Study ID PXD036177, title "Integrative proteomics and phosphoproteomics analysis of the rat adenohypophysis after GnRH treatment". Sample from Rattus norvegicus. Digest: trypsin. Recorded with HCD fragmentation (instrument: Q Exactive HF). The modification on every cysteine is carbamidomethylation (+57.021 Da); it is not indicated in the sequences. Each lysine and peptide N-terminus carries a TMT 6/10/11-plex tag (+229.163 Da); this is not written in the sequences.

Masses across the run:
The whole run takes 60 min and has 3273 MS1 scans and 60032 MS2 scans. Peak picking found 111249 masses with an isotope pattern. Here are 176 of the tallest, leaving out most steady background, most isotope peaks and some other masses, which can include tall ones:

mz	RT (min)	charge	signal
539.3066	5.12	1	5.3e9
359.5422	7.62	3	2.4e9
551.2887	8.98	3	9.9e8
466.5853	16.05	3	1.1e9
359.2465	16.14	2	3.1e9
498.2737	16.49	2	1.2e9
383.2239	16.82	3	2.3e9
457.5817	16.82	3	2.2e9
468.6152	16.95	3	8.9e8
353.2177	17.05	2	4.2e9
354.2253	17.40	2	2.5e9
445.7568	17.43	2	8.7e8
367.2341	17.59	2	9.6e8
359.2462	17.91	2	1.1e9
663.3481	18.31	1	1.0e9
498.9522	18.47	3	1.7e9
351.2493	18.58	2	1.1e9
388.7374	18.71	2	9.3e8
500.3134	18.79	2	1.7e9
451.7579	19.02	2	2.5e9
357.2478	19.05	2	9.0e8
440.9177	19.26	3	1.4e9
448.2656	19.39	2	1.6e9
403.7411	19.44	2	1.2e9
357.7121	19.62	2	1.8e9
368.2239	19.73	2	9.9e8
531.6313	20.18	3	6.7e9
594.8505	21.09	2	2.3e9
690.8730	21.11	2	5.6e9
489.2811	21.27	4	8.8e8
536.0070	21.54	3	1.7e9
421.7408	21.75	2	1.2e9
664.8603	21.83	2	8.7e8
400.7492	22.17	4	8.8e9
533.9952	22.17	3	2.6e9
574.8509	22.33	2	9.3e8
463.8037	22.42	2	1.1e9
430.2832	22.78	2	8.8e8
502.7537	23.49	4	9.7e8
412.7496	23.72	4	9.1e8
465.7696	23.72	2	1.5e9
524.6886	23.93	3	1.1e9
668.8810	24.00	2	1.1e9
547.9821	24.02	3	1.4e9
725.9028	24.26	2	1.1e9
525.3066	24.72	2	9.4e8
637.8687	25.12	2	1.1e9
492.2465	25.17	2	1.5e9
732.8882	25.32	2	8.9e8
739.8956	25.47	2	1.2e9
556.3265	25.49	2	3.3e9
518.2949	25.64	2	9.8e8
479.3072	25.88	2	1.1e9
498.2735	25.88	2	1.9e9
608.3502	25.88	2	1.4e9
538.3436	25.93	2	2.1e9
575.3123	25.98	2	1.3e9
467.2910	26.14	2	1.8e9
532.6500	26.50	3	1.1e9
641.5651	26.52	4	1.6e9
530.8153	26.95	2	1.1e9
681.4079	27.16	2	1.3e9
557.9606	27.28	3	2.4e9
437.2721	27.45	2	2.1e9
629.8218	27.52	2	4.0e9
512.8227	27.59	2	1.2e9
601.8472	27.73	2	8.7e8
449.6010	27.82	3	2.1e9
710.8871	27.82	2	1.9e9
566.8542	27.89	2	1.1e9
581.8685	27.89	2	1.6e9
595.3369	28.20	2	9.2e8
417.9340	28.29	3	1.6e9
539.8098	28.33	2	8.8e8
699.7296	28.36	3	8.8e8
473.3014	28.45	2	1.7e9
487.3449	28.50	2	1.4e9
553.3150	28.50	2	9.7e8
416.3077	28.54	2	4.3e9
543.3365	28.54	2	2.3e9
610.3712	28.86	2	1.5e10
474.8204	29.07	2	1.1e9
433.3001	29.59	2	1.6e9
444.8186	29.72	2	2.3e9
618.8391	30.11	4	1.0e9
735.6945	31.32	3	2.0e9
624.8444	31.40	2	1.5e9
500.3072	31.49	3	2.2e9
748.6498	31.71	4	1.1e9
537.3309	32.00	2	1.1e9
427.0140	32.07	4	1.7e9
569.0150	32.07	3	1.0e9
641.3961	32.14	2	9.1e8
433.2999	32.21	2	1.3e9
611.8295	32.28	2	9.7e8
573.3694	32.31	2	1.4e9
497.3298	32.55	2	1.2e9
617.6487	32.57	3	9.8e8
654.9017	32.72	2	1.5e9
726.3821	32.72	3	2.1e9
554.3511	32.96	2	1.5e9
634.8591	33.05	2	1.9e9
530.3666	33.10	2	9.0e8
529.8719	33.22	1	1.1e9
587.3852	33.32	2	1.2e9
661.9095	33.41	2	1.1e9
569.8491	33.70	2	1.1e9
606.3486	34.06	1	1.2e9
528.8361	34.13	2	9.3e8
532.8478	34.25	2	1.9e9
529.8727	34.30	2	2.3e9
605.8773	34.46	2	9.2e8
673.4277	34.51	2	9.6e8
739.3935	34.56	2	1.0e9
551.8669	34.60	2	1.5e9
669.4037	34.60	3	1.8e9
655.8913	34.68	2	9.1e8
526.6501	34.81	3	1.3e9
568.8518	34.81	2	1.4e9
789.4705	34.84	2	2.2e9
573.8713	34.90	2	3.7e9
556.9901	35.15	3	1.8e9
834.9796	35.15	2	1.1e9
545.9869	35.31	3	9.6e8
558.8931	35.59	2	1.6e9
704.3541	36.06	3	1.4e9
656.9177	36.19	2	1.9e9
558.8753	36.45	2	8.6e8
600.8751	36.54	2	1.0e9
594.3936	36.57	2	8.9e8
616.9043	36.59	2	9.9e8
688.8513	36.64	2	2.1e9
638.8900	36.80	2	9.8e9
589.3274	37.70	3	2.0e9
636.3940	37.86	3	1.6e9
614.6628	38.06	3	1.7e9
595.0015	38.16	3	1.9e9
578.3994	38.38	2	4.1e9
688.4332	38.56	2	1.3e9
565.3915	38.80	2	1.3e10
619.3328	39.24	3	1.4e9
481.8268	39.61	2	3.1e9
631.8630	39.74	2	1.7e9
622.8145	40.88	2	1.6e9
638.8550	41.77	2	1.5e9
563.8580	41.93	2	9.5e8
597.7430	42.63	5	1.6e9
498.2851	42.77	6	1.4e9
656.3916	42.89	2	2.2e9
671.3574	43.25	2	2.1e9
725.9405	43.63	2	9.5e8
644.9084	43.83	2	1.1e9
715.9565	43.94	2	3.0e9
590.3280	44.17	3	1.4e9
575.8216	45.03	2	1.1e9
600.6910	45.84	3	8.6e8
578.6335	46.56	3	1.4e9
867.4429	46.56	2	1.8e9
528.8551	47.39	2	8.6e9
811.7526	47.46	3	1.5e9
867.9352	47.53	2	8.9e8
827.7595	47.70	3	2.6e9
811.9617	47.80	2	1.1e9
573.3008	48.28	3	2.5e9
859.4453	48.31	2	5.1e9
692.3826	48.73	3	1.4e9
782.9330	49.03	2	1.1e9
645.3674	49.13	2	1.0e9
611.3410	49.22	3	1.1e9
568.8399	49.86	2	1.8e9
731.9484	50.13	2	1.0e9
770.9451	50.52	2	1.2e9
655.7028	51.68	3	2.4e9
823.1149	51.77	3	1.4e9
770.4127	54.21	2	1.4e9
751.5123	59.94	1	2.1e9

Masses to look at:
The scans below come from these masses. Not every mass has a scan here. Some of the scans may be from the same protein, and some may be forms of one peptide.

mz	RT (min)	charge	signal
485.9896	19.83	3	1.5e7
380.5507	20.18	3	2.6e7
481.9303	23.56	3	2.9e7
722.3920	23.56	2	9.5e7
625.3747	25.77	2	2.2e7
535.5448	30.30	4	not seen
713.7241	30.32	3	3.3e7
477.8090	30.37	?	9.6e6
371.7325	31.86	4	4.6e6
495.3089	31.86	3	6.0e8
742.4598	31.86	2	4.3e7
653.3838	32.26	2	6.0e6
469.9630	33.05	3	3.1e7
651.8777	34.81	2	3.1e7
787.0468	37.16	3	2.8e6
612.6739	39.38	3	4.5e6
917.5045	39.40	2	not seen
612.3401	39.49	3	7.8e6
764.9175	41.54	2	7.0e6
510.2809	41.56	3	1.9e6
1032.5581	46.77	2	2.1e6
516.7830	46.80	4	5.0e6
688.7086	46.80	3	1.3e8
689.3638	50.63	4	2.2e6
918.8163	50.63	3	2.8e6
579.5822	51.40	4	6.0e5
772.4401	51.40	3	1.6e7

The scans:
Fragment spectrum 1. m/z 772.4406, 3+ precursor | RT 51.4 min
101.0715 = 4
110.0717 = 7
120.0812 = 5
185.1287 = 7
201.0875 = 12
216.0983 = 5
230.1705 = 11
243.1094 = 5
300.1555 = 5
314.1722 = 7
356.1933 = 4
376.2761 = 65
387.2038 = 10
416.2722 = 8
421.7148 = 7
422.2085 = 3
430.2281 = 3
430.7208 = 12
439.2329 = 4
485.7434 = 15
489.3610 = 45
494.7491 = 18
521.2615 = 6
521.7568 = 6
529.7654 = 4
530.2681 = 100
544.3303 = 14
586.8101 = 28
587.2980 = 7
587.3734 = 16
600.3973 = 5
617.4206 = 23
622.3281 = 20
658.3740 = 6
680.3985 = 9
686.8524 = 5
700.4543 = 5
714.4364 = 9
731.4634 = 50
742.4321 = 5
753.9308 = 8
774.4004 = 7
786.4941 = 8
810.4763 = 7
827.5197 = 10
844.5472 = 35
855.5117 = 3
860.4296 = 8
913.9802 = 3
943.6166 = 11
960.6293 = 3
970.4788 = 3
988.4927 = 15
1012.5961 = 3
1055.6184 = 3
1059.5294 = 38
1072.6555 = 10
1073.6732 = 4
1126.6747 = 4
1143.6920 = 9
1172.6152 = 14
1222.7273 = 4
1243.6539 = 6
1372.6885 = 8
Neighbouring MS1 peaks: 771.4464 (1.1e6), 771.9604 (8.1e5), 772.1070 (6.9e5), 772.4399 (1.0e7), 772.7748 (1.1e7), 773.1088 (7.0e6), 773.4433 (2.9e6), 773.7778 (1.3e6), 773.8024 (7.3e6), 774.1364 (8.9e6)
Possible identities: {"SVQNDSQALAEVLNQLK": "very strong, 99%"}
From: Desmoplakin (Dsp, F1LMV6)
Assigned peaks:
* 376.2761 = y1
* 489.3610 = y2
* 617.4206 = y3
* 731.4634 = y4
* 844.5472 = y5
* 943.6166 = y6
* 1072.6555 = y7
* 1143.6920 = y8
* 416.2722 = b2
* 544.3303 = b3
* 658.3740 = b4
* 860.4296 = b6
* 988.4927 = b7
* 1059.5294 = b8
* 1172.6152 = b9
* 1243.6539 = b10
* 1372.6885 = b11
* 600.3973 = y3-NH3
* 714.4364 = y4-NH3
* 827.5197 = y5-NH3
* 1126.6747 = y8-NH3
* 970.4788 = b7-H2O
* 185.1287 = internal-AL
* 201.0875 = internal-AE
* 216.0983 = internal-SQ
* 243.1094 = internal-QN
* 300.1555 = internal-AEV
* 314.1722 = internal-LAE
* 356.1933 = internal-LNQ
* 101.0715 = imm. Q
* 230.1705 = tag ion

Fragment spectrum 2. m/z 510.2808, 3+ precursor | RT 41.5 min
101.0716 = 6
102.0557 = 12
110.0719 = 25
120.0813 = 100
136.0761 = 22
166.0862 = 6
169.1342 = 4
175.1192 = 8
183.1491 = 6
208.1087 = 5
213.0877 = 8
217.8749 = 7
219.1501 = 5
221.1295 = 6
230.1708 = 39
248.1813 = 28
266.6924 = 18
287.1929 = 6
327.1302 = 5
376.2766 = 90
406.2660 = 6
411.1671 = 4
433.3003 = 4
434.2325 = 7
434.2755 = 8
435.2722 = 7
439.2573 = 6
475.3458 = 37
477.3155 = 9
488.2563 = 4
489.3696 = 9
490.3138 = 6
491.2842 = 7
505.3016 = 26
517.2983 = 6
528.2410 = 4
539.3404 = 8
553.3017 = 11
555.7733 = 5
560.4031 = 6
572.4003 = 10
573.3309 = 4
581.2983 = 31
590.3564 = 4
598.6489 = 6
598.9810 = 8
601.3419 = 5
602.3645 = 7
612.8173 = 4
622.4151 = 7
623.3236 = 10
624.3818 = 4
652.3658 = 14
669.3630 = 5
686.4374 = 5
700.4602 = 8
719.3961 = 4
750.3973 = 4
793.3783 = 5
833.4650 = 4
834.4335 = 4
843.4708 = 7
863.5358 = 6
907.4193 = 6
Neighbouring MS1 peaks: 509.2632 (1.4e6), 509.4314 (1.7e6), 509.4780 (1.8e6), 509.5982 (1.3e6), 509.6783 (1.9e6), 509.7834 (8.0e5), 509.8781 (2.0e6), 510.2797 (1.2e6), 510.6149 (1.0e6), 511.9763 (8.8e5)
Possible identities: {"GM[+15.9949]FPDNFVK": "very strong, 99%"}
From: CD2-associated protein (Cd2ap, F1LRS8)
Assigned peaks:
* 376.2766 = y1
* 475.3458 = y2
* 622.4151 = y3
* 287.1929 = b1
* 434.2325 = b2
* 581.2983 = b3
* 793.3783 = b5
* 907.4193 = b6
* 612.8173 = y8-H2O²⁺
* 517.2983 = b3-CH4SO
* 553.3017 = a3
* 213.0877 = internal-PD
* 327.1302 = internal-PDN
* 120.0813 = imm. F
* 230.1708 = tag ion

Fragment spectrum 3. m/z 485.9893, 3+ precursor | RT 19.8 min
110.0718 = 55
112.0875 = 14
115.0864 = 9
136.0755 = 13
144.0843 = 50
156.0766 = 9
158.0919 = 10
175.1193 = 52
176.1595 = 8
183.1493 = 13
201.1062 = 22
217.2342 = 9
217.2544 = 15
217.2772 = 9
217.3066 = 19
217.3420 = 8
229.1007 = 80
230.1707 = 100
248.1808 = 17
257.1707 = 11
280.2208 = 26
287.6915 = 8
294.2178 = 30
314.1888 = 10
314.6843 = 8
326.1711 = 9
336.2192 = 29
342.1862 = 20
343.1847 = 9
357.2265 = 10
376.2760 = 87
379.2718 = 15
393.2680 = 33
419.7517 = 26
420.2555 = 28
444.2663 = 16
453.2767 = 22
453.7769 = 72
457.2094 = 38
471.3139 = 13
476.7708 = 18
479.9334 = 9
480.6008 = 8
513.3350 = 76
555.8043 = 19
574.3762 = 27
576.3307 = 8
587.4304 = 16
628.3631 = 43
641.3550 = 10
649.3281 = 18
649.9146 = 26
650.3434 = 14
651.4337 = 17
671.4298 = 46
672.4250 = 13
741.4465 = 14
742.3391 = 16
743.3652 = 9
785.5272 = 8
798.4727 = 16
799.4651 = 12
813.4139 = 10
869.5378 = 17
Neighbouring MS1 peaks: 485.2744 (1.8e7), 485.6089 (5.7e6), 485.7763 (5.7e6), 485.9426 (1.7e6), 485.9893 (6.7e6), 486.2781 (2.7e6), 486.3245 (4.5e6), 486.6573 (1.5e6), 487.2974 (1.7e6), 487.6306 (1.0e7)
Possible identities: {"KPTPPTK": "moderate, 80%", "another sequence or form": "very weak, 20%"}
From: CD2-associated protein (Cd2ap, F1LRS8), if the peptide is right
Assigned peaks:
* 376.2760 = y1
* 574.3762 = y3
* 287.6915 = y3²⁺
* 671.4298 = y4
* 336.2192 = y4²⁺
* 869.5378 = y6
* 587.4304 = b1
* 294.2178 = b1²⁺
* 785.5272 = b3
* 393.2680 = b3²⁺
* 230.1707 = tag ion

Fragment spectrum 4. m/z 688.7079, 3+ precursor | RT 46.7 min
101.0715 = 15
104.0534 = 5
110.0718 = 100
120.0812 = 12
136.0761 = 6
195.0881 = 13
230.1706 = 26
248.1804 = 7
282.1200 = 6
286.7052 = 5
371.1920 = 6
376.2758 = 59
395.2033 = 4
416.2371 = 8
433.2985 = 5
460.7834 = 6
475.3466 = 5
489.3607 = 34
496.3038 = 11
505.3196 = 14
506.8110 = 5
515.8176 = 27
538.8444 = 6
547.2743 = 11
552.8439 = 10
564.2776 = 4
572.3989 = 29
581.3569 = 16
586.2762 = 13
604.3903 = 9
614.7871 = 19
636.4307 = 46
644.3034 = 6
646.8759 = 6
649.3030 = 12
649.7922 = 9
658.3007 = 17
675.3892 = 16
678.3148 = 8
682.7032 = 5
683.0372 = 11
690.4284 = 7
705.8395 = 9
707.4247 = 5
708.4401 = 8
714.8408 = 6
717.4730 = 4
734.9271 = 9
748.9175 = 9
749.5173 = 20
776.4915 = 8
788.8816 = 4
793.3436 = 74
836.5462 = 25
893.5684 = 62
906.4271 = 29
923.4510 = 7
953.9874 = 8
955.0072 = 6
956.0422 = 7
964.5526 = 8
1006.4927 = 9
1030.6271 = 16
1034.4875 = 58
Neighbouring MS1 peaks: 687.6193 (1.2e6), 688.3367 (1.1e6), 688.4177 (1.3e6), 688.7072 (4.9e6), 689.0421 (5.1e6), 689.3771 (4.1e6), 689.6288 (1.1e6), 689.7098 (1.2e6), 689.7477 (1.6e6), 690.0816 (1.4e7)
Possible identities: {"GEMMDLQHGSLFLK": "very strong, 99%"}
From: L-lactate dehydrogenase A chain (Ldha, P04642)
Assigned peaks:
* 376.2758 = y1
* 489.3607 = y2
* 636.4307 = y3
* 749.5173 = y4
* 836.5462 = y5
* 893.5684 = y6
* 1030.6271 = y7
* 515.8176 = y7²⁺
* 416.2371 = b2
* 547.2743 = b3
* 678.3148 = b4
* 793.3436 = b5
* 906.4271 = b6
* 1034.4875 = b7
* 586.2762 = b8²⁺
* 614.7871 = b9²⁺
* 658.3007 = b10²⁺
* 714.8408 = b11²⁺
* 506.8110 = y7-H2O²⁺
* 649.3030 = b10-H2O²⁺
* 649.7922 = b10-NH3²⁺
* 705.8395 = b11-H2O²⁺
* 1006.4927 = a7
* 682.7032 = precursor-H2O³⁺
* 683.0372 = precursor-NH3³⁺
* 195.0881 = internal-HG
* 282.1200 = internal-HGS
* 395.2033 = internal-HGSL
* 101.0715 = imm. Q
* 104.0534 = imm. M
* 110.0718 = imm. H
* 120.0812 = imm. F
* 230.1706 = tag ion

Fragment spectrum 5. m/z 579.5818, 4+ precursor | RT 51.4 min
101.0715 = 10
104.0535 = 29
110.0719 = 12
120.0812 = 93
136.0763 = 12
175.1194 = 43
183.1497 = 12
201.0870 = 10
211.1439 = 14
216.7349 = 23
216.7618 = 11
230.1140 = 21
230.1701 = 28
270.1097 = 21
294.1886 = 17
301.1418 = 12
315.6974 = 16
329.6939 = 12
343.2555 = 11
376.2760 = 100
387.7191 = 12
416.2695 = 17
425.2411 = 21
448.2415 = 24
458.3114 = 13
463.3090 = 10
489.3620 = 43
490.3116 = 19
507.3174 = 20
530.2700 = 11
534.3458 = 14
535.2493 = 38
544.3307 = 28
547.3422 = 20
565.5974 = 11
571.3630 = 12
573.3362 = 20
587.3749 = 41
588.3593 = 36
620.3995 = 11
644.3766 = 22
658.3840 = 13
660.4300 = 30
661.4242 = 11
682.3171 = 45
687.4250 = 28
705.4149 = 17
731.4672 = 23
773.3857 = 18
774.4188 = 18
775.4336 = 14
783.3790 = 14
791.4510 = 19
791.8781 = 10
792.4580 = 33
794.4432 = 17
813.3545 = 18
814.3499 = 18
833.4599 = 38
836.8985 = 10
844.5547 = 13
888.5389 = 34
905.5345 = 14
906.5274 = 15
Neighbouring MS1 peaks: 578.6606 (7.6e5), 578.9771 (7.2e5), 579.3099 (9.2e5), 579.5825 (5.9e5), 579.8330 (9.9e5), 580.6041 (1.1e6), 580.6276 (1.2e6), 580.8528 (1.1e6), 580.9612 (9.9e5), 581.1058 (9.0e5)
The same neutral mass as scan 1, at another charge and at about the same time. Shared peaks include scan 1's b2, b3, b4, y1, y2, y4 and y5.
Possible identities: {"SVQNDSQALAEVLNQLK": "very strong, 99%"}
From: Desmoplakin (Dsp, F1LMV6)
Assigned peaks:
* 376.2760 = y1
* 489.3620 = y2
* 731.4672 = y4
* 844.5547 = y5
* 416.2695 = b2
* 544.3307 = b3
* 658.3840 = b4
* 773.3857 = b5
* 101.0715 = imm. Q
* 230.1701 = tag ion

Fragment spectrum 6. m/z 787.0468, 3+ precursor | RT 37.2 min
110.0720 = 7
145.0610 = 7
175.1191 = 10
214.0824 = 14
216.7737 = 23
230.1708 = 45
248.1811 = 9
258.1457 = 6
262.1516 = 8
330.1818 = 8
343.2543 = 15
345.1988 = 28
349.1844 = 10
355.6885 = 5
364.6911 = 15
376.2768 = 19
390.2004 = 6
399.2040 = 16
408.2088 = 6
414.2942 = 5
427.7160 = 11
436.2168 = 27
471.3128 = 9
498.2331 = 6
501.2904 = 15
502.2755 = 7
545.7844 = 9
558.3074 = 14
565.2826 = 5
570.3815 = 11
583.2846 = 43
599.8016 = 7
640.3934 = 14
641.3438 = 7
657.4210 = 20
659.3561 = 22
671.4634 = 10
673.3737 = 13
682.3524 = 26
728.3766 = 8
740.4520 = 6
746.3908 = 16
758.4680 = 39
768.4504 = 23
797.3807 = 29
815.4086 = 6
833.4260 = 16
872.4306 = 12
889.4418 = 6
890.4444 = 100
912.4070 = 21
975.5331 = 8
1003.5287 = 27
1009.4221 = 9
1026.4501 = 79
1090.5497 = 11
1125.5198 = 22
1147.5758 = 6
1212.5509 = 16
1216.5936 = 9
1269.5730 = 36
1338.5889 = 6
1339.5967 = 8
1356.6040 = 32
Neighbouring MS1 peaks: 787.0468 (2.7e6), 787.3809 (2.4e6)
Possible identities: {"N[+0.9840]GVGTSSGLSGSVNDDVFSSSR": "very strong, 99%"}
From: Desmoplakin (Dsp, F1LMV6)
Assigned peaks:
* 175.1191 = y1
* 262.1516 = y2
* 349.1844 = y3
* 436.2168 = y4
* 583.2846 = y5
* 682.3524 = y6
* 797.3807 = y7
* 912.4070 = y8
* 1026.4501 = y9
* 1125.5198 = y10
* 1212.5509 = y11
* 1269.5730 = y12
* 1356.6040 = y13
* 345.1988 = b1
* 501.2904 = b3
* 558.3074 = b4
* 659.3561 = b5
* 746.3908 = b6
* 833.4260 = b7
* 890.4444 = b8
* 1003.5287 = b9
* 1147.5758 = b11
* 1009.4221 = y9-NH3
* 1338.5889 = y13-H2O
* 641.3438 = b5-H2O
* 728.3766 = b6-H2O
* 815.4086 = b7-H2O
* 872.4306 = b8-H2O
* 1216.5936 = b12-H2O
* 975.5331 = a9
* 145.0610 = internal-SG
* 258.1457 = internal-VGT
* 230.1708 = tag ion
* 1339.5967 = y13-H2O 13C

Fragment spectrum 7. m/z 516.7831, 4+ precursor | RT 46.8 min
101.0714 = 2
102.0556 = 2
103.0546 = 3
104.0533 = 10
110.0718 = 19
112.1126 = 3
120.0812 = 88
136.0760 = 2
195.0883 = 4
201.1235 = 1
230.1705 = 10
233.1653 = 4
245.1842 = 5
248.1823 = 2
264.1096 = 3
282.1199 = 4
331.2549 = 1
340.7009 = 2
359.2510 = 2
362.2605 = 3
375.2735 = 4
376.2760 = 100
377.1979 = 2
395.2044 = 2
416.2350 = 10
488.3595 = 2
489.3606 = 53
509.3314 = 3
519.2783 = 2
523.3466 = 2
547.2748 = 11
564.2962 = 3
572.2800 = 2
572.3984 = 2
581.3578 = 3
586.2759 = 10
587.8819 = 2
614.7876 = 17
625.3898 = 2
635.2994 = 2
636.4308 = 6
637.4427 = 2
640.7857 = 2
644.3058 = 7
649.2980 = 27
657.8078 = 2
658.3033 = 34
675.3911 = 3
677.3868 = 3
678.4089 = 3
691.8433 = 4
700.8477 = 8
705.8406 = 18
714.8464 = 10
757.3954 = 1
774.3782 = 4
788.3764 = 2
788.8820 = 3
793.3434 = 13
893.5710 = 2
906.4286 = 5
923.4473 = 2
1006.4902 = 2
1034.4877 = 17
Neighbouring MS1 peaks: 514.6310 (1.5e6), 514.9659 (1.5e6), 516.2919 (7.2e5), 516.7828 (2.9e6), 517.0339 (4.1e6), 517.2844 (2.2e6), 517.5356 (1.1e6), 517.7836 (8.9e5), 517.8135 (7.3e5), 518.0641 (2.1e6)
The same neutral mass as scan 4, at another charge and at about the same time. The peaks in common include scan 4's b8²⁺, b9²⁺, b10²⁺, b11²⁺, y1, y2, y3 and y6.
Possible identities: {"GEMMDLQHGSLFLK": "very strong, 99%"}
From: L-lactate dehydrogenase A chain (Ldha, P04642)
Assigned peaks:
* 376.2760 = y1
* 489.3606 = y2
* 245.1842 = y2²⁺
* 636.4308 = y3
* 893.5710 = y6
* 416.2350 = b2
* 547.2748 = b3
* 793.3434 = b5
* 906.4286 = b6
* 1034.4877 = b7
* 586.2759 = b8²⁺
* 614.7876 = b9²⁺
* 658.3033 = b10²⁺
* 714.8464 = b11²⁺
* 788.3764 = b12²⁺
* 359.2510 = y1-NH3
* 649.2980 = b10-H2O²⁺
* 705.8406 = b11-H2O²⁺
* 519.2783 = a3
* 1006.4902 = a7
* 195.0883 = internal-HG
* 201.1235 = internal-SL
* 264.1096 = internal-HGS-H2O
* 282.1199 = internal-HGS
* 395.2044 = internal-HGSL
* 101.0714 = imm. Q
* 102.0556 = imm. E
* 104.0533 = imm. M
* 110.0718 = imm. H
* 120.0812 = imm. F
* 230.1705 = tag ion
* 788.8820 = b12²⁺ 13C

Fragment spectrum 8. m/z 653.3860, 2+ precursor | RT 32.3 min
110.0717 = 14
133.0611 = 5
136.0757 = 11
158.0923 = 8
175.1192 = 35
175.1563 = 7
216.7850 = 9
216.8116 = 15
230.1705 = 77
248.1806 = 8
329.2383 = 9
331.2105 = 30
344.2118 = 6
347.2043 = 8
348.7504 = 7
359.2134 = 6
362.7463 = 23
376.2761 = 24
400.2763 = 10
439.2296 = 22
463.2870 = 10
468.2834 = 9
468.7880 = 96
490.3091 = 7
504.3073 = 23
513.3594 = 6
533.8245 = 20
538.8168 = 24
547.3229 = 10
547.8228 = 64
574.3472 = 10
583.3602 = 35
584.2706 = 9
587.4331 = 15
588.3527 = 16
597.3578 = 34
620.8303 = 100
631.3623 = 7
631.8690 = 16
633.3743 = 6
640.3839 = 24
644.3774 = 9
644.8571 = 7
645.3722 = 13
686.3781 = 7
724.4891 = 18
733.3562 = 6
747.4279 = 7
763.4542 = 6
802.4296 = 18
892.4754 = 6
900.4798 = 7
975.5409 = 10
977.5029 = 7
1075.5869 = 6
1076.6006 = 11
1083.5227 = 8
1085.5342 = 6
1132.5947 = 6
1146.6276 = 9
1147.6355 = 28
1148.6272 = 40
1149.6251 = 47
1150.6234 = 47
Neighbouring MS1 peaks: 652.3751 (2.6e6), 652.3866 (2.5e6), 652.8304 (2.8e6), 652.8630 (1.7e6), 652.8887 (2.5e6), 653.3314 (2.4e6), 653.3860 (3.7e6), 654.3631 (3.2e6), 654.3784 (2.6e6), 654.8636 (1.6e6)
Possible identities: {"ESLGWQK": "moderate, 70%", "another sequence or form": "very weak, 30%"}
From: Desmoplakin (Dsp, F1LMV6), if the peptide is right
Assigned peaks:
* 376.2761 = y1
* 747.4279 = y4
* 359.2134 = b1
* 802.4296 = b5
* 644.3774 = precursor-H2O²⁺
* 644.8571 = precursor-NH3²⁺
* 230.1705 = tag ion

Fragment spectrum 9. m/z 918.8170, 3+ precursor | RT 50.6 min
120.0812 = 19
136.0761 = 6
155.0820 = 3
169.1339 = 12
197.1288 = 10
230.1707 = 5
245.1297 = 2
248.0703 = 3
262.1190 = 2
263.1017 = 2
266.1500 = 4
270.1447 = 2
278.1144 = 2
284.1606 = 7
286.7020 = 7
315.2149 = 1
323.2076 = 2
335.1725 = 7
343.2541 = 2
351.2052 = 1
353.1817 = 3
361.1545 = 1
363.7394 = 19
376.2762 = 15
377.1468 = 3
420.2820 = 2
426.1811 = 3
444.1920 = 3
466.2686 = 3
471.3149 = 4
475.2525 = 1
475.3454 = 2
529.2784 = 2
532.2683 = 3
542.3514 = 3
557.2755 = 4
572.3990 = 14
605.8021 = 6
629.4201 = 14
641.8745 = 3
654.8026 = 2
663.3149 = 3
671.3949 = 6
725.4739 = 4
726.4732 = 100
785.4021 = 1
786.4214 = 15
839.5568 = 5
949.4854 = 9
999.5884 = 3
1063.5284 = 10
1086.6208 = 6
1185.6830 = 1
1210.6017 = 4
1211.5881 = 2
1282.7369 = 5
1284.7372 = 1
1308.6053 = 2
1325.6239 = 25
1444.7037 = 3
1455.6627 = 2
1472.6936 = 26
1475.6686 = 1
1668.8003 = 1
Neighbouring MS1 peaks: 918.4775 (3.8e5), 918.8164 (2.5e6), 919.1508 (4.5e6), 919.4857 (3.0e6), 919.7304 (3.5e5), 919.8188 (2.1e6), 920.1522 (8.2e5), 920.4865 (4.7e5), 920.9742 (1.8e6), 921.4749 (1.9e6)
Possible identities: {"LQAEDYNFDFPVSCLPGPVK": "very strong, 99%"}
From: Sphingomyelin phosphodiesterase 4 (Smpd4, A0A8I6B4V4)
Assigned peaks:
* 376.2762 = y1
* 475.3454 = y2
* 572.3990 = y3
* 286.7020 = y3²⁺
* 629.4201 = y4
* 315.2149 = y4²⁺
* 726.4732 = y5
* 363.7394 = y5²⁺
* 839.5568 = y6
* 420.2820 = y6²⁺
* 999.5884 = y7
* 1086.6208 = y8
* 1185.6830 = y9
* 1282.7369 = y10
* 641.8745 = y10²⁺
* 343.2541 = b1
* 471.3149 = b2
* 542.3514 = b3
* 671.3949 = b4
* 786.4214 = b5
* 949.4854 = b6
* 1063.5284 = b7
* 1210.6017 = b8
* 1325.6239 = b9
* 1472.6936 = b10
* 1668.8003 = b12
* 1308.6053 = b9-NH3
* 1455.6627 = b10-NH3
* 1444.7037 = a10
* 155.0820 = internal-PG
* 169.1339 = internal-PV-CO
* 197.1288 = internal-PV
* 245.1297 = internal-FP
* 248.0703 = internal-SC
* 262.1190 = internal-NF
* 263.1017 = internal-FD
* 266.1500 = internal-PVS-H2O
* 278.1144 = internal-YN
* 284.1606 = internal-PVS
* 351.2052 = internal-PGPV
* 361.1545 = internal-SCL
* 377.1468 = internal-NFD
* 444.1920 = internal-PVSC
* 557.2755 = internal-PVSCL
* 120.0812 = imm. F
* 136.0761 = imm. Y
* 230.1707 = tag ion

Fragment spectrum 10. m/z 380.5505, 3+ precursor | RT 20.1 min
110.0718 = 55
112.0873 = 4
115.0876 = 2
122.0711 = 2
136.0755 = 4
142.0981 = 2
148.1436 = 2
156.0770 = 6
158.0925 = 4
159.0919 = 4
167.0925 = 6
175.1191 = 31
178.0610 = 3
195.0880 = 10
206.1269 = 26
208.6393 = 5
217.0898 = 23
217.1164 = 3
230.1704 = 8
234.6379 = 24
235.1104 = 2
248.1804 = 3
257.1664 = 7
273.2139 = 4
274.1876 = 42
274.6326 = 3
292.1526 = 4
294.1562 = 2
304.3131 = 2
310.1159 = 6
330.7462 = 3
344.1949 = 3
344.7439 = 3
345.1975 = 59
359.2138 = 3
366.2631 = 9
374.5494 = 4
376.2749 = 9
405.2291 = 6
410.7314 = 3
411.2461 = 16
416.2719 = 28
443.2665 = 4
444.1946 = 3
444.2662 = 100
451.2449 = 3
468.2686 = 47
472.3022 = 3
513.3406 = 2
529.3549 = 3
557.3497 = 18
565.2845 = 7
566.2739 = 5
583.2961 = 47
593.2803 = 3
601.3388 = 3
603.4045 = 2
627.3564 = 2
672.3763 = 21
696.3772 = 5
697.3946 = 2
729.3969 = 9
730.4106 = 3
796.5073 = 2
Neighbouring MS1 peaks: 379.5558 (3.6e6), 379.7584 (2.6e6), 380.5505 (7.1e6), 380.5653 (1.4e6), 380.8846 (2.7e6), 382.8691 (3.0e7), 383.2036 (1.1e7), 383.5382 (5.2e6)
Possible identities: {"DVLDGHVR": "very strong, 99%"}
From: Desmoplakin (Dsp, F1LMV6)
Assigned peaks:
* 175.1191 = y1
* 274.1876 = y2
* 411.2461 = y3
* 206.1269 = y3²⁺
* 468.2686 = y4
* 234.6379 = y4²⁺
* 583.2961 = y5
* 292.1526 = y5²⁺
* 696.3772 = y6
* 345.1975 = b1
* 444.2662 = b2
* 557.3497 = b3
* 672.3763 = b4
* 729.3969 = b5
* 158.0925 = y1-NH3
* 451.2449 = y4-NH3
* 565.2845 = y5-H2O
* 566.2739 = y5-NH3
* 416.2719 = a2
* 529.3549 = a3
* 374.5494 = precursor-H2O³⁺
* 167.0925 = internal-GH-CO
* 195.0880 = internal-GH
* 294.1562 = internal-GHV
* 310.1159 = internal-DGH
* 110.0718 = imm. H
* 112.0873 = imm. R-NH3
* 230.1704 = tag ion

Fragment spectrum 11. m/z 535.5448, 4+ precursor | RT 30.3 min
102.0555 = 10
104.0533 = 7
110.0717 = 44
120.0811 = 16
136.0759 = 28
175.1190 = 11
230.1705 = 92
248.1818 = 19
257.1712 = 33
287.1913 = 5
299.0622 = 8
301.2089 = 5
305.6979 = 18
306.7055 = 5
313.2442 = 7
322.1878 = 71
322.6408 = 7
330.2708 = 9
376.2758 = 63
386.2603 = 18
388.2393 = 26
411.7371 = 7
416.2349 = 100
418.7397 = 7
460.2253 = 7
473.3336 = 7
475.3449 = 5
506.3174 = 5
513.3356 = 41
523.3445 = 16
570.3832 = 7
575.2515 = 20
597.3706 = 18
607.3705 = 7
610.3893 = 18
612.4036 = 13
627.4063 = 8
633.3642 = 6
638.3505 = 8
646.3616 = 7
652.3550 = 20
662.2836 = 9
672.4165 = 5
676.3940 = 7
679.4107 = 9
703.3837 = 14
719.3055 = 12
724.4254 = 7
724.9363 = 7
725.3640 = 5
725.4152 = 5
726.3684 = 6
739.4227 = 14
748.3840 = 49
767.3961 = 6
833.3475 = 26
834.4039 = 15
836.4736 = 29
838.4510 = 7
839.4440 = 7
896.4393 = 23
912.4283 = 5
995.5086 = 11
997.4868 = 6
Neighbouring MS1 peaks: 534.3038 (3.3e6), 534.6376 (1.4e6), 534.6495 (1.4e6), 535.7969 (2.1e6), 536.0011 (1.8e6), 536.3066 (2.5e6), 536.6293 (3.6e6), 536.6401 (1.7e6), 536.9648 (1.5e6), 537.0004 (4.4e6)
Possible identities: {"DDDSGNIKPSEFK": "very strong, 99%"}
From: CD2-associated protein (Cd2ap, F1LRS8)
Assigned peaks:
* 376.2758 = y1
* 523.3445 = y2
* 739.4227 = y4
* 836.4736 = y5
* 418.7397 = y5²⁺
* 597.3706 = y6²⁺
* 460.2253 = b2
* 575.2515 = b3
* 662.2836 = b4
* 719.3055 = b5
* 833.3475 = b6
* 652.3550 = b8²⁺
* 506.3174 = y2-NH3
* 102.0555 = imm. E
* 120.0811 = imm. F
* 230.1705 = tag ion

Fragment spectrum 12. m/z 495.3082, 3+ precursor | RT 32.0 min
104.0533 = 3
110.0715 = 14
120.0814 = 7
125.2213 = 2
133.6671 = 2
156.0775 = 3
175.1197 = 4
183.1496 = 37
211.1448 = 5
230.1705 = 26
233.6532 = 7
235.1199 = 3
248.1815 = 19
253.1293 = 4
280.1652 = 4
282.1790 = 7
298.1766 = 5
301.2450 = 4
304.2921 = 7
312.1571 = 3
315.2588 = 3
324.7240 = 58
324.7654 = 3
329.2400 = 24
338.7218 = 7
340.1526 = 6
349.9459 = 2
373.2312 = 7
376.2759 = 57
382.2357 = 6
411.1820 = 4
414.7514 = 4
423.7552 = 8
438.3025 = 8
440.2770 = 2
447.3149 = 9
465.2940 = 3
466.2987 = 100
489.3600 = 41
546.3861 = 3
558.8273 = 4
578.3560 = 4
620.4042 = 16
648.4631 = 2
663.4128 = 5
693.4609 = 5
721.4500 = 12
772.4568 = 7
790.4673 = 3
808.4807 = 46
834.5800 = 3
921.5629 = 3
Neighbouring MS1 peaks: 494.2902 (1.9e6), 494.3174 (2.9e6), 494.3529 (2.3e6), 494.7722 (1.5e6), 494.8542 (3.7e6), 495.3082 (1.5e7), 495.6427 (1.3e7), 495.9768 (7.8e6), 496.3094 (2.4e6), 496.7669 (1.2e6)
Possible identities: {"VHPISTMIK": "very strong, 99%"}
From: L-lactate dehydrogenase A chain (Ldha, P04642)
Assigned peaks:
* 376.2759 = y1
* 489.3600 = y2
* 620.4042 = y3
* 721.4500 = y4
* 808.4807 = y5
* 921.5629 = y6
* 329.2400 = b1
* 466.2987 = b2
* 233.6532 = b2²⁺
* 282.1790 = b3²⁺
* 338.7218 = b4²⁺
* 382.2357 = b5²⁺
* 790.4673 = y5-H2O
* 373.2312 = b5-H2O²⁺
* 423.7552 = b6-H2O²⁺
* 301.2450 = a1
* 438.3025 = a2
* 183.1496 = internal-PI-CO
* 211.1448 = internal-PI
* 235.1199 = internal-HP
* 280.1652 = internal-PIS-H2O
* 298.1766 = internal-PIS
* 104.0533 = imm. M
* 110.0715 = imm. H
* 230.1705 = tag ion

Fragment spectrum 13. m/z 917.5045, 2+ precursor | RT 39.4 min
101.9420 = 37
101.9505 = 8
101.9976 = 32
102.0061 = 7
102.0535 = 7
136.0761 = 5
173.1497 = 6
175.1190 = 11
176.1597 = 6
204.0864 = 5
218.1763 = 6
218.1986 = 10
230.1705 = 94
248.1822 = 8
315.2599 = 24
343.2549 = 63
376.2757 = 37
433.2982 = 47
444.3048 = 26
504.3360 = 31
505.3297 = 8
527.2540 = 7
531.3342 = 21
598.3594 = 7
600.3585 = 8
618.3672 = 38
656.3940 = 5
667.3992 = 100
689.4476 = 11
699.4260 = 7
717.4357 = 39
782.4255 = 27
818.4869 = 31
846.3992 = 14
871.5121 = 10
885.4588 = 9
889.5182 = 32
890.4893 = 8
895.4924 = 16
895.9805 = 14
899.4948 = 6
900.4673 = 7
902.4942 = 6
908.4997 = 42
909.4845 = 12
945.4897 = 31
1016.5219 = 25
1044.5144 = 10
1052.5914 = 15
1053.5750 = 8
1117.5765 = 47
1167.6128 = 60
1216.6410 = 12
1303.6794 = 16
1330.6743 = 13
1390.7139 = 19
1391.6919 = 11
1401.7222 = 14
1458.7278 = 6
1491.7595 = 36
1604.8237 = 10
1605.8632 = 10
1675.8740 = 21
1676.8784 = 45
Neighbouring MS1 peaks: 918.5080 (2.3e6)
Possible identities: {"LTSSVTAYDYAGK": "very strong, 99%"}
From: Cytochrome c oxidase subunit 7A2-like, mitochondrial (Cox7a2l_predicted, A6H9M3)
Assigned peaks:
* 376.2757 = y1
* 433.2982 = y2
* 504.3360 = y3
* 667.3992 = y4
* 782.4255 = y5
* 945.4897 = y6
* 1016.5219 = y7
* 1117.5765 = y8
* 1216.6410 = y9
* 1303.6794 = y10
* 1390.7139 = y11
* 1491.7595 = y12
* 343.2549 = b1
* 444.3048 = b2
* 531.3342 = b3
* 618.3672 = b4
* 717.4357 = b5
* 818.4869 = b6
* 889.5182 = b7
* 1052.5914 = b8
* 1167.6128 = b9
* 1330.6743 = b10
* 1401.7222 = b11
* 1458.7278 = b12
* 600.3585 = b4-H2O
* 699.4260 = b5-H2O
* 871.5121 = b7-H2O
* 315.2599 = a1
* 908.4997 = precursor-H2O²⁺
* 136.0761 = imm. Y
* 230.1705 = tag ion

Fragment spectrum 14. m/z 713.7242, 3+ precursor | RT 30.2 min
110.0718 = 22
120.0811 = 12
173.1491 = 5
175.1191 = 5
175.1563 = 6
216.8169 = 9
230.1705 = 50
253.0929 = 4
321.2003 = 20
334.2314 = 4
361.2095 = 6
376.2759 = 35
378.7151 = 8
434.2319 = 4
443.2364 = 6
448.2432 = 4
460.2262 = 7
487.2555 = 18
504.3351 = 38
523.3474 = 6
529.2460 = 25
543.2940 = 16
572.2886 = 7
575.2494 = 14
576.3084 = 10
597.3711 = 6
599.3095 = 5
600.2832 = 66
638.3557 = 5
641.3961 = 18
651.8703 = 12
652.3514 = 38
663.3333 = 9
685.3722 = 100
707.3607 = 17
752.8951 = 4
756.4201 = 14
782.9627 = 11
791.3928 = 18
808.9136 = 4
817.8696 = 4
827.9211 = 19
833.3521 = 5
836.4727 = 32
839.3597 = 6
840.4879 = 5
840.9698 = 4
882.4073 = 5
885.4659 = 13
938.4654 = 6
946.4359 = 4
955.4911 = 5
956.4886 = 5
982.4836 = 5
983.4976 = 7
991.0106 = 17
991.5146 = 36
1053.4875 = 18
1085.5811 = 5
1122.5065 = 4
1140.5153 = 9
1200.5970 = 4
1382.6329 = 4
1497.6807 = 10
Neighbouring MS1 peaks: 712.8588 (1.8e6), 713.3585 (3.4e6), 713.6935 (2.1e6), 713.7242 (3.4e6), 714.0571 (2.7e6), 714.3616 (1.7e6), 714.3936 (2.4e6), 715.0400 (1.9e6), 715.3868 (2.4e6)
The same neutral mass as scan 11, in a different charge state and at about the same time. Recurring here: scan 11's b2, b3, b6, b8²⁺, y1, y2, y5 and y6²⁺.
Possible identities: {"DDDSGNIKPSEFK": "very strong, 99%"}
From: CD2-associated protein (Cd2ap, F1LRS8)
Assigned peaks:
* 376.2759 = y1
* 523.3474 = y2
* 836.4727 = y5
* 597.3711 = y6²⁺
* 782.9627 = y10²⁺
* 460.2262 = b2
* 575.2494 = b3
* 833.3521 = b6
* 946.4359 = b7
* 652.3514 = b8²⁺
* 808.9136 = b11²⁺
* 361.2095 = y4-H2O²⁺
* 120.0811 = imm. F
* 230.1705 = tag ion
Likely also present: MSQSQFDSLEDHQK (3+), giving b2 448.2432, y2 504.3351, b3 576.3084, y3 641.3961, b4 663.3333, y4 756.4201, b5 791.3928, y5 885.4659, b6 938.4654, b7 1053.4875, y7 1085.5811, b11 1497.6807

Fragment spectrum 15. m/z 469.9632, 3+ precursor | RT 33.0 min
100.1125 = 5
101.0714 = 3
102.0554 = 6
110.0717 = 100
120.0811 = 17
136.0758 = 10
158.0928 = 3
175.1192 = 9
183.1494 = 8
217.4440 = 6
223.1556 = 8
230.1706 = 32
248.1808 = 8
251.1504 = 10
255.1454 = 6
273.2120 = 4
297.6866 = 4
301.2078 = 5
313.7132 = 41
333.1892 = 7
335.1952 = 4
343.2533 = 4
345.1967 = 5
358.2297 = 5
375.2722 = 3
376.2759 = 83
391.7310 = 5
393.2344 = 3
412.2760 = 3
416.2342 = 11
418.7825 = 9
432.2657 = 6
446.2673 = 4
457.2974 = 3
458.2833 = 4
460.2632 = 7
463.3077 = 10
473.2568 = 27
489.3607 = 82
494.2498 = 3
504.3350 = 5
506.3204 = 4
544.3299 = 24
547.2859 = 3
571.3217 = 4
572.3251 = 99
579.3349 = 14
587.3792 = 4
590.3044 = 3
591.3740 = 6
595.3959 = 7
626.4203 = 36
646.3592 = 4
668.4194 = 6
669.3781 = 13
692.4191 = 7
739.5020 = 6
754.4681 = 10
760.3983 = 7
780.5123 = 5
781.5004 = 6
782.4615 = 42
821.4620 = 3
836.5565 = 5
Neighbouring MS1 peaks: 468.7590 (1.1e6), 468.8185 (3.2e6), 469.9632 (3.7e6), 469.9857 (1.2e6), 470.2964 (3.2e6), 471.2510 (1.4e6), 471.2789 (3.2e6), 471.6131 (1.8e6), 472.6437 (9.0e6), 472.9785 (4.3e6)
Possible identities: {"ADGVPIHLK": "very strong, 99%"}
From: Cytochrome c oxidase subunit 7A2-like, mitochondrial (Cox7a2l_predicted, A6H9M3)
Assigned peaks:
* 376.2759 = y1
* 489.3607 = y2
* 626.4203 = y3
* 313.7132 = y3²⁺
* 739.5020 = y4
* 836.5565 = y5
* 418.7825 = y5²⁺
* 301.2078 = b1
* 416.2342 = b2
* 473.2568 = b3
* 572.3251 = b4
* 669.3781 = b5
* 782.4615 = b6
* 460.2632 = b7²⁺
* 273.2120 = a1
* 544.3299 = a4
* 754.4681 = a6
* 223.1556 = internal-IH-CO
* 251.1504 = internal-IH
* 110.0717 = imm. H
* 230.1706 = tag ion

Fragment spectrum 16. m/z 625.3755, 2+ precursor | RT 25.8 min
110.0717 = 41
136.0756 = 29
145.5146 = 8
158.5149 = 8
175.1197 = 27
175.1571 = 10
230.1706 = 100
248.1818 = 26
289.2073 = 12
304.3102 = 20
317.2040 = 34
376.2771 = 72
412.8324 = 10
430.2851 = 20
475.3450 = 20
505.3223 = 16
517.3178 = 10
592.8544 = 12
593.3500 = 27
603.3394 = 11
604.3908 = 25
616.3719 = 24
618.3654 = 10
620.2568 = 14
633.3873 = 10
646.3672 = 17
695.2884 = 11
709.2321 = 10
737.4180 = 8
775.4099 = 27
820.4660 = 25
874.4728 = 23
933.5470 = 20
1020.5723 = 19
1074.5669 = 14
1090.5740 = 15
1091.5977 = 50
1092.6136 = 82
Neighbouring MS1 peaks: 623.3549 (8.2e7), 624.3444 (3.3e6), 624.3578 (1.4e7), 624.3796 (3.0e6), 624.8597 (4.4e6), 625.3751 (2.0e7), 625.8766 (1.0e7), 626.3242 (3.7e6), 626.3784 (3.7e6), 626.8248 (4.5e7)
Possible identities: {"SLSEEVK": "very strong, 99%"}
From: Desmoplakin (Dsp, F1LMV6)
Assigned peaks:
* 376.2771 = y1
* 475.3450 = y2
* 604.3908 = y3
* 820.4660 = y5
* 933.5470 = y6
* 317.2040 = b1
* 430.2851 = b2
* 517.3178 = b3
* 646.3672 = b4
* 775.4099 = b5
* 874.4728 = b6
* 289.2073 = a1
* 618.3654 = a4
* 616.3719 = precursor-H2O²⁺
* 230.1706 = tag ion

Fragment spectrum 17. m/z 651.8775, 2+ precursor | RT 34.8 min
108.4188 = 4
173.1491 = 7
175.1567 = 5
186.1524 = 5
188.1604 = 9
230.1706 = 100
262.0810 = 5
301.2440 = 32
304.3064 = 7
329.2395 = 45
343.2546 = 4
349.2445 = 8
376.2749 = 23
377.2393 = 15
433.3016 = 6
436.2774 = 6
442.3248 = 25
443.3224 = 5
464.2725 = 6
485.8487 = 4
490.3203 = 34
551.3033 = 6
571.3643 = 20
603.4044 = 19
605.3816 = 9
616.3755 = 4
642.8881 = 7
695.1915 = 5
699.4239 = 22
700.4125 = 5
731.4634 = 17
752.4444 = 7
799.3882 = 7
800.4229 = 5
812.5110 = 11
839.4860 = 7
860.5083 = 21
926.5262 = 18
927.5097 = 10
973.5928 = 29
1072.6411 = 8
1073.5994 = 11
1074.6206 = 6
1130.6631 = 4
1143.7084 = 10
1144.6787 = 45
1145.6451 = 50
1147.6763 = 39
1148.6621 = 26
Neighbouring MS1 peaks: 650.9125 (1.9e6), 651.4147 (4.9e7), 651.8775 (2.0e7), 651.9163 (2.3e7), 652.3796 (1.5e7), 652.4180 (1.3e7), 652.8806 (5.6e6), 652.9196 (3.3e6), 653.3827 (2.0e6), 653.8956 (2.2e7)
Possible identities: {"FSSFTQK": "strong, 90%"}
From: Cytochrome c oxidase subunit 7A2-like, mitochondrial (Cox7a2l_predicted, A6H9M3)
Assigned peaks:
* 376.2749 = y1
* 605.3816 = y3
* 752.4444 = y4
* 839.4860 = y5
* 926.5262 = y6
* 377.2393 = b1
* 464.2725 = b2
* 551.3033 = b3
* 349.2445 = a1
* 436.2774 = a2
* 230.1706 = tag ion

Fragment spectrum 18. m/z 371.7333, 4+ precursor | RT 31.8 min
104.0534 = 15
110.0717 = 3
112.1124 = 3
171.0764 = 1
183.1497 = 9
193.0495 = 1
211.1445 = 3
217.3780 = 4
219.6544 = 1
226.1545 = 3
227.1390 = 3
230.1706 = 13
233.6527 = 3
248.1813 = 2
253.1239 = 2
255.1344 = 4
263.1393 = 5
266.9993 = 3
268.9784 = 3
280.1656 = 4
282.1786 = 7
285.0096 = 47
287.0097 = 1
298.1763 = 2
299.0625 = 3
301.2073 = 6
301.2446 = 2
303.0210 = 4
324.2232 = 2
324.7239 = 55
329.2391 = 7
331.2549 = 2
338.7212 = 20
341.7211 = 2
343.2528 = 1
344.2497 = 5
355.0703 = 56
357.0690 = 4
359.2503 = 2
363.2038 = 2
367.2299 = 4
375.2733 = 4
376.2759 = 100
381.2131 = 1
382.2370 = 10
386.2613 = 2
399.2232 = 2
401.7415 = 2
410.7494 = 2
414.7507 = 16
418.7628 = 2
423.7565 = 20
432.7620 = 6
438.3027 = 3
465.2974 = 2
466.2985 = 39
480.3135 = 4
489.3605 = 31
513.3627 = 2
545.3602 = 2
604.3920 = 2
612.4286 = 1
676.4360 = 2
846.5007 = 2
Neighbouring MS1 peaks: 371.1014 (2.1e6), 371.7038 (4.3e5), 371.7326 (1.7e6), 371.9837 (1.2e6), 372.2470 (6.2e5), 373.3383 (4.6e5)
Same neutral mass as scan 12, in a different charge state and at about the same time. Shared peaks include scan 12's b1, b2, b2²⁺, b3²⁺, b4²⁺, b5²⁺, y1 and y2.
Possible identities: {"VHPISTMIK": "very strong, 99%"}
From: L-lactate dehydrogenase A chain (Ldha, P04642)
Assigned peaks:
* 376.2759 = y1
* 489.3605 = y2
* 329.2391 = b1
* 466.2985 = b2
* 233.6527 = b2²⁺
* 282.1786 = b3²⁺
* 676.4360 = b4
* 338.7212 = b4²⁺
* 382.2370 = b5²⁺
* 432.7620 = b6²⁺
* 359.2503 = y1-NH3
* 846.5007 = b6-H2O
* 423.7565 = b6-H2O²⁺
* 301.2446 = a1
* 438.3027 = a2
* 367.2299 = precursor-H2O⁴⁺
* 183.1497 = internal-PI-CO
* 211.1445 = internal-PI
* 280.1656 = internal-PIS-H2O
* 298.1763 = internal-PIS
* 399.2232 = internal-PIST
* 104.0534 = imm. M
* 110.0717 = imm. H
* 230.1706 = tag ion

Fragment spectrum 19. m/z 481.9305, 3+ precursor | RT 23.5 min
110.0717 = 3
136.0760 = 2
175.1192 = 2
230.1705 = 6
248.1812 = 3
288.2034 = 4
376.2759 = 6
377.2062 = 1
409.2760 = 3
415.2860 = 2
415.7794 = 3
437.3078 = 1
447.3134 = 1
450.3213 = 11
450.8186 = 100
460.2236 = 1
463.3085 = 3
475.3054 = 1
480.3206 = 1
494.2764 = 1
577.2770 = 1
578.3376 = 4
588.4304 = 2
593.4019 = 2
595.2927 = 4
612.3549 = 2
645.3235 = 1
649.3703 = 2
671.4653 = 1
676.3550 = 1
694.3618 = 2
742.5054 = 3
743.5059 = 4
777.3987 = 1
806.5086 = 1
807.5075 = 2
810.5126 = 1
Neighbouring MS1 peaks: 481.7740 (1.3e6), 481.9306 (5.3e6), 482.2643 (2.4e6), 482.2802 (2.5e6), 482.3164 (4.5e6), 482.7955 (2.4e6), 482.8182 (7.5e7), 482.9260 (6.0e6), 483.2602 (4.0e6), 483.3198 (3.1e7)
Possible identities: {"DYSVTAN[+0.9840]SK": "strong, 90%"}
From: L-lactate dehydrogenase A chain (Ldha, P04642) (or a close relative)
Assigned peaks:
* 376.2759 = y1
* 463.3085 = y2
* 578.3376 = y3
* 649.3703 = y4
* 595.2927 = b3
* 694.3618 = b4
* 577.2770 = b3-H2O
* 676.3550 = b4-H2O
* 777.3987 = b5-H2O
* 136.0760 = imm. Y
* 230.1705 = tag ion

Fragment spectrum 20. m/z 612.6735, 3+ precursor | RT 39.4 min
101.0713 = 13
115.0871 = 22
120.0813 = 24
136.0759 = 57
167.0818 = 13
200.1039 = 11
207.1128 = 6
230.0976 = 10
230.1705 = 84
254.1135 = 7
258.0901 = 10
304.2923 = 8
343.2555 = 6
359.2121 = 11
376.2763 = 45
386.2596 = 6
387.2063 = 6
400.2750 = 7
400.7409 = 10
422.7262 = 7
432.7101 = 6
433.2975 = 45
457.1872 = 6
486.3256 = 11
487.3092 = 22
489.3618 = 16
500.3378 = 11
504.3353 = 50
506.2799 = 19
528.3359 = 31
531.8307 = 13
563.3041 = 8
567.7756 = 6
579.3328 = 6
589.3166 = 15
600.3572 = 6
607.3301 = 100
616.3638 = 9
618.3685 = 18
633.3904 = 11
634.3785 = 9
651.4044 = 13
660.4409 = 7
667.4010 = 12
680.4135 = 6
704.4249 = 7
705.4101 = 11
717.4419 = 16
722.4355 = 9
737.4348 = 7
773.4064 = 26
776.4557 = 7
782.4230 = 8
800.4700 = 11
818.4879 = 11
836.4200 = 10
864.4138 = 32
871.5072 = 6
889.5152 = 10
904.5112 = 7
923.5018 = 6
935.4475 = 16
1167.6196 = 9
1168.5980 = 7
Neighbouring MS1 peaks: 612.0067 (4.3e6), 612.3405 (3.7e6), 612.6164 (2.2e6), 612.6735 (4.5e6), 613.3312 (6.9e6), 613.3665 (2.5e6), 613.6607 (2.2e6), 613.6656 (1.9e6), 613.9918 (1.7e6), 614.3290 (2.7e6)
Possible identities: {"LTSSVTAYDYAGK isolated at M+2": "very strong, 99%"}
From: Cytochrome c oxidase subunit 7A2-like, mitochondrial (Cox7a2l_predicted, A6H9M3)
Assigned peaks:
* 376.2763 = y1
* 433.2975 = y2
* 504.3353 = y3
* 667.4010 = y4
* 782.4230 = y5
* 343.2555 = b1
* 618.3685 = b4
* 717.4419 = b5
* 818.4879 = b6
* 889.5152 = b7
* 1167.6196 = b9
* 486.3256 = y3-H2O
* 487.3092 = y3-NH3
* 600.3572 = b4-H2O
* 800.4700 = b6-H2O
* 871.5072 = b7-H2O
* 136.0759 = imm. Y
* 230.1705 = tag ion

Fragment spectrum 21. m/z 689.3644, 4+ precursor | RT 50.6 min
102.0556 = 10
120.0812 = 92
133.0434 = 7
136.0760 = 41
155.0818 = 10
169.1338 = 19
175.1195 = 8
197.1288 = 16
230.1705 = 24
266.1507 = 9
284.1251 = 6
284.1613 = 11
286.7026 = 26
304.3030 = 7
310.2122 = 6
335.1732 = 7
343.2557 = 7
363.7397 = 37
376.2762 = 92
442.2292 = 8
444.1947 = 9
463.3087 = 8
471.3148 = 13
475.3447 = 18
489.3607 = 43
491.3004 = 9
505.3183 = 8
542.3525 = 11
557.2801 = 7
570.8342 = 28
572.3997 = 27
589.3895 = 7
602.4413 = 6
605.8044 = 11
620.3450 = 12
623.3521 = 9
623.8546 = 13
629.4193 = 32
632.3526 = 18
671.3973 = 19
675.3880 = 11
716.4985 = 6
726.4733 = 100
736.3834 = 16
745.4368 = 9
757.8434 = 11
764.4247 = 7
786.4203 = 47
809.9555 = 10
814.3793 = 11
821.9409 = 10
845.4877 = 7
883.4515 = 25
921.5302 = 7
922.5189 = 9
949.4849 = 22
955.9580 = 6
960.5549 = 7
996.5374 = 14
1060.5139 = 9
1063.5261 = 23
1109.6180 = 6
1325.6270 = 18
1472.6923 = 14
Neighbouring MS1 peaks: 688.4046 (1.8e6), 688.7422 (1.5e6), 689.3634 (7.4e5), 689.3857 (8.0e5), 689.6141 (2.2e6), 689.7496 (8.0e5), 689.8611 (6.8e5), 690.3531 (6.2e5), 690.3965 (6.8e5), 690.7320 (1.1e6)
Same neutral mass as scan 9, at another charge and at about the same time. Shared peaks include that scan's b10, y1, y2, y3, y3²⁺, y4, y5 and y5²⁺.
Possible identities: {"LQAEDYNFDFPVSCLPGPVK": "very strong, 99%"}
From: Sphingomyelin phosphodiesterase 4 (Smpd4, A0A8I6B4V4)
Assigned peaks:
* 376.2762 = y1
* 475.3447 = y2
* 572.3997 = y3
* 286.7026 = y3²⁺
* 629.4193 = y4
* 726.4733 = y5
* 363.7397 = y5²⁺
* 343.2557 = b1
* 471.3148 = b2
* 542.3525 = b3
* 671.3973 = b4
* 786.4203 = b5
* 949.4849 = b6
* 1063.5261 = b7
* 1325.6270 = b9
* 1472.6923 = b10
* 155.0818 = internal-PG
* 169.1338 = internal-PV-CO
* 197.1288 = internal-PV
* 266.1507 = internal-PVS-H2O
* 284.1613 = internal-PVS
* 444.1947 = internal-PVSC
* 557.2801 = internal-PVSCL
* 102.0556 = imm. E
* 120.0812 = imm. F
* 133.0434 = imm. C(cam)
* 136.0760 = imm. Y
* 230.1705 = tag ion

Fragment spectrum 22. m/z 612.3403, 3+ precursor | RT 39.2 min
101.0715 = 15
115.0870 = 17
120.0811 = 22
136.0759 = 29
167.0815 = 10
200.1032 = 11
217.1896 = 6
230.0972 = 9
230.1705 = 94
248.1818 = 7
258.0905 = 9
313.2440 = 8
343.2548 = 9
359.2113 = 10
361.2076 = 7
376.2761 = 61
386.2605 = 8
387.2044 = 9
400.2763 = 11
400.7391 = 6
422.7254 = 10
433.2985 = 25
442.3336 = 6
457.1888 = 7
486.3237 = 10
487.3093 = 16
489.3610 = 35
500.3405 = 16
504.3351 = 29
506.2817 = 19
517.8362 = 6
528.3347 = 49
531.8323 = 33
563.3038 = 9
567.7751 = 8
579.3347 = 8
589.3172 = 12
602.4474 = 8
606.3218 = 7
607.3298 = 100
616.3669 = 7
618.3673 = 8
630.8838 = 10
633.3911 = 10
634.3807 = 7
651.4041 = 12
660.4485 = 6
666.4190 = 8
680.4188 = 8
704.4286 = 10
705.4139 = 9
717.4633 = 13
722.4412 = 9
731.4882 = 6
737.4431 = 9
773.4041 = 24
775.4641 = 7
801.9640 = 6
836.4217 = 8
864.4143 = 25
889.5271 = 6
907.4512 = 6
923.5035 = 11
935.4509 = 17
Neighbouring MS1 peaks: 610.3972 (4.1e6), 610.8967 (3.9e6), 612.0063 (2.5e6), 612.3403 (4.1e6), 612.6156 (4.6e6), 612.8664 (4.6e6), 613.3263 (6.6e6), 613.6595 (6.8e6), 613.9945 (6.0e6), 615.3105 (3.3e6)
Possible identities: {"LTSSVTAYDYAGK isolated at M+1": "very strong, 99%"}
From: Cytochrome c oxidase subunit 7A2-like, mitochondrial (Cox7a2l_predicted, A6H9M3)
Assigned peaks:
* 376.2761 = y1
* 433.2985 = y2
* 504.3351 = y3
* 343.2548 = b1
* 618.3673 = b4
* 889.5271 = b7
* 486.3237 = y3-H2O
* 487.3093 = y3-NH3
* 136.0759 = imm. Y
* 230.1705 = tag ion

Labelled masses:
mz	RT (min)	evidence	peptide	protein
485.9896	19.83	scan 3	KPTPPTK (uncertain)	Cd2ap, if the peptide is right
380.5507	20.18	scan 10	DVLDGHVR	Dsp
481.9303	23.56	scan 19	DYSVTAN[+0.9840]SK	Ldha (or a close relative)
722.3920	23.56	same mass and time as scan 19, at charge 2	DYSVTAN[+0.9840]SK	Ldha (or a close relative)
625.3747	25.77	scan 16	SLSEEVK	Dsp
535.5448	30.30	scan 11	DDDSGNIKPSEFK	Cd2ap
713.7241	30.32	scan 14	DDDSGNIKPSEFK	Cd2ap
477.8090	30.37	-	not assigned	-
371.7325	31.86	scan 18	VHPISTMIK	Ldha
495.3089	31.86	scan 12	VHPISTMIK	Ldha
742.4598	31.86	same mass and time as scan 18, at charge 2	VHPISTMIK	Ldha
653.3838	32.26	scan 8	ESLGWQK (uncertain)	Dsp, if the peptide is right
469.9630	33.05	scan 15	ADGVPIHLK	Cytochrome c oxidase subunit 7A2-like, mitochondrial (A6H9M3)
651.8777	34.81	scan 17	FSSFTQK	Cytochrome c oxidase subunit 7A2-like, mitochondrial (A6H9M3)
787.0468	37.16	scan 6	N[+0.9840]GVGTSSGLSGSVNDDVFSSSR	Dsp
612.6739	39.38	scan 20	LTSSVTAYDYAGK isolated at M+2	Cytochrome c oxidase subunit 7A2-like, mitochondrial (A6H9M3)
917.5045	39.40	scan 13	LTSSVTAYDYAGK	Cytochrome c oxidase subunit 7A2-like, mitochondrial (A6H9M3)
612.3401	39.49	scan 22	LTSSVTAYDYAGK isolated at M+1	Cytochrome c oxidase subunit 7A2-like, mitochondrial (A6H9M3)
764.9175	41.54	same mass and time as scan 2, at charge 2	GM[+15.9949]FPDNFVK	Cd2ap
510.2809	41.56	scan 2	GM[+15.9949]FPDNFVK	Cd2ap
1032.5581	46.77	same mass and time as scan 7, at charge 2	GEMMDLQHGSLFLK	Ldha
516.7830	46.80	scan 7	GEMMDLQHGSLFLK	Ldha
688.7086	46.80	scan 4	GEMMDLQHGSLFLK	Ldha
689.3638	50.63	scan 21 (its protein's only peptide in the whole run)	LQAEDYNFDFPVSCLPGPVK	Smpd4 (rests on one peptide)
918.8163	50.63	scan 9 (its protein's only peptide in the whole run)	LQAEDYNFDFPVSCLPGPVK	Smpd4 (rests on one peptide)
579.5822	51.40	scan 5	SVQNDSQALAEVLNQLK	Dsp
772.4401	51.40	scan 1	SVQNDSQALAEVLNQLK	Dsp

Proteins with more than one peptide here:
- Scans 1, 5, 6, 10 and 16: 4 peptides of Desmoplakin (Dsp, F1LMV6). These scans cover residues 718-734, 1411-1417, 1645-1652 and 2572-2593 of its 2877 residues. Scan 8 may belong here too.
- Scans 2, 11 and 14: 2 peptides of CD2-associated protein (Cd2ap, F1LRS8). These scans cover residues 47-55 and 524-536 of its 637 residues. Scan 3 may belong here too.
- Scans 4, 7, 12, 18 and 19: 3 peptides of L-lactate dehydrogenase A chain (Ldha, P04642). These scans cover residues 60-73, 82-90 and 270-278 of its 332 residues. 1 of the peptides could also come from a close relative.
- Scans 13, 15, 17, 20 and 22: 3 peptides of Cytochrome c oxidase subunit 7A2-like, mitochondrial (Cox7a2l_predicted, A6H9M3). These scans cover residues 5-11, 90-102 and 115-123 of its 159 residues.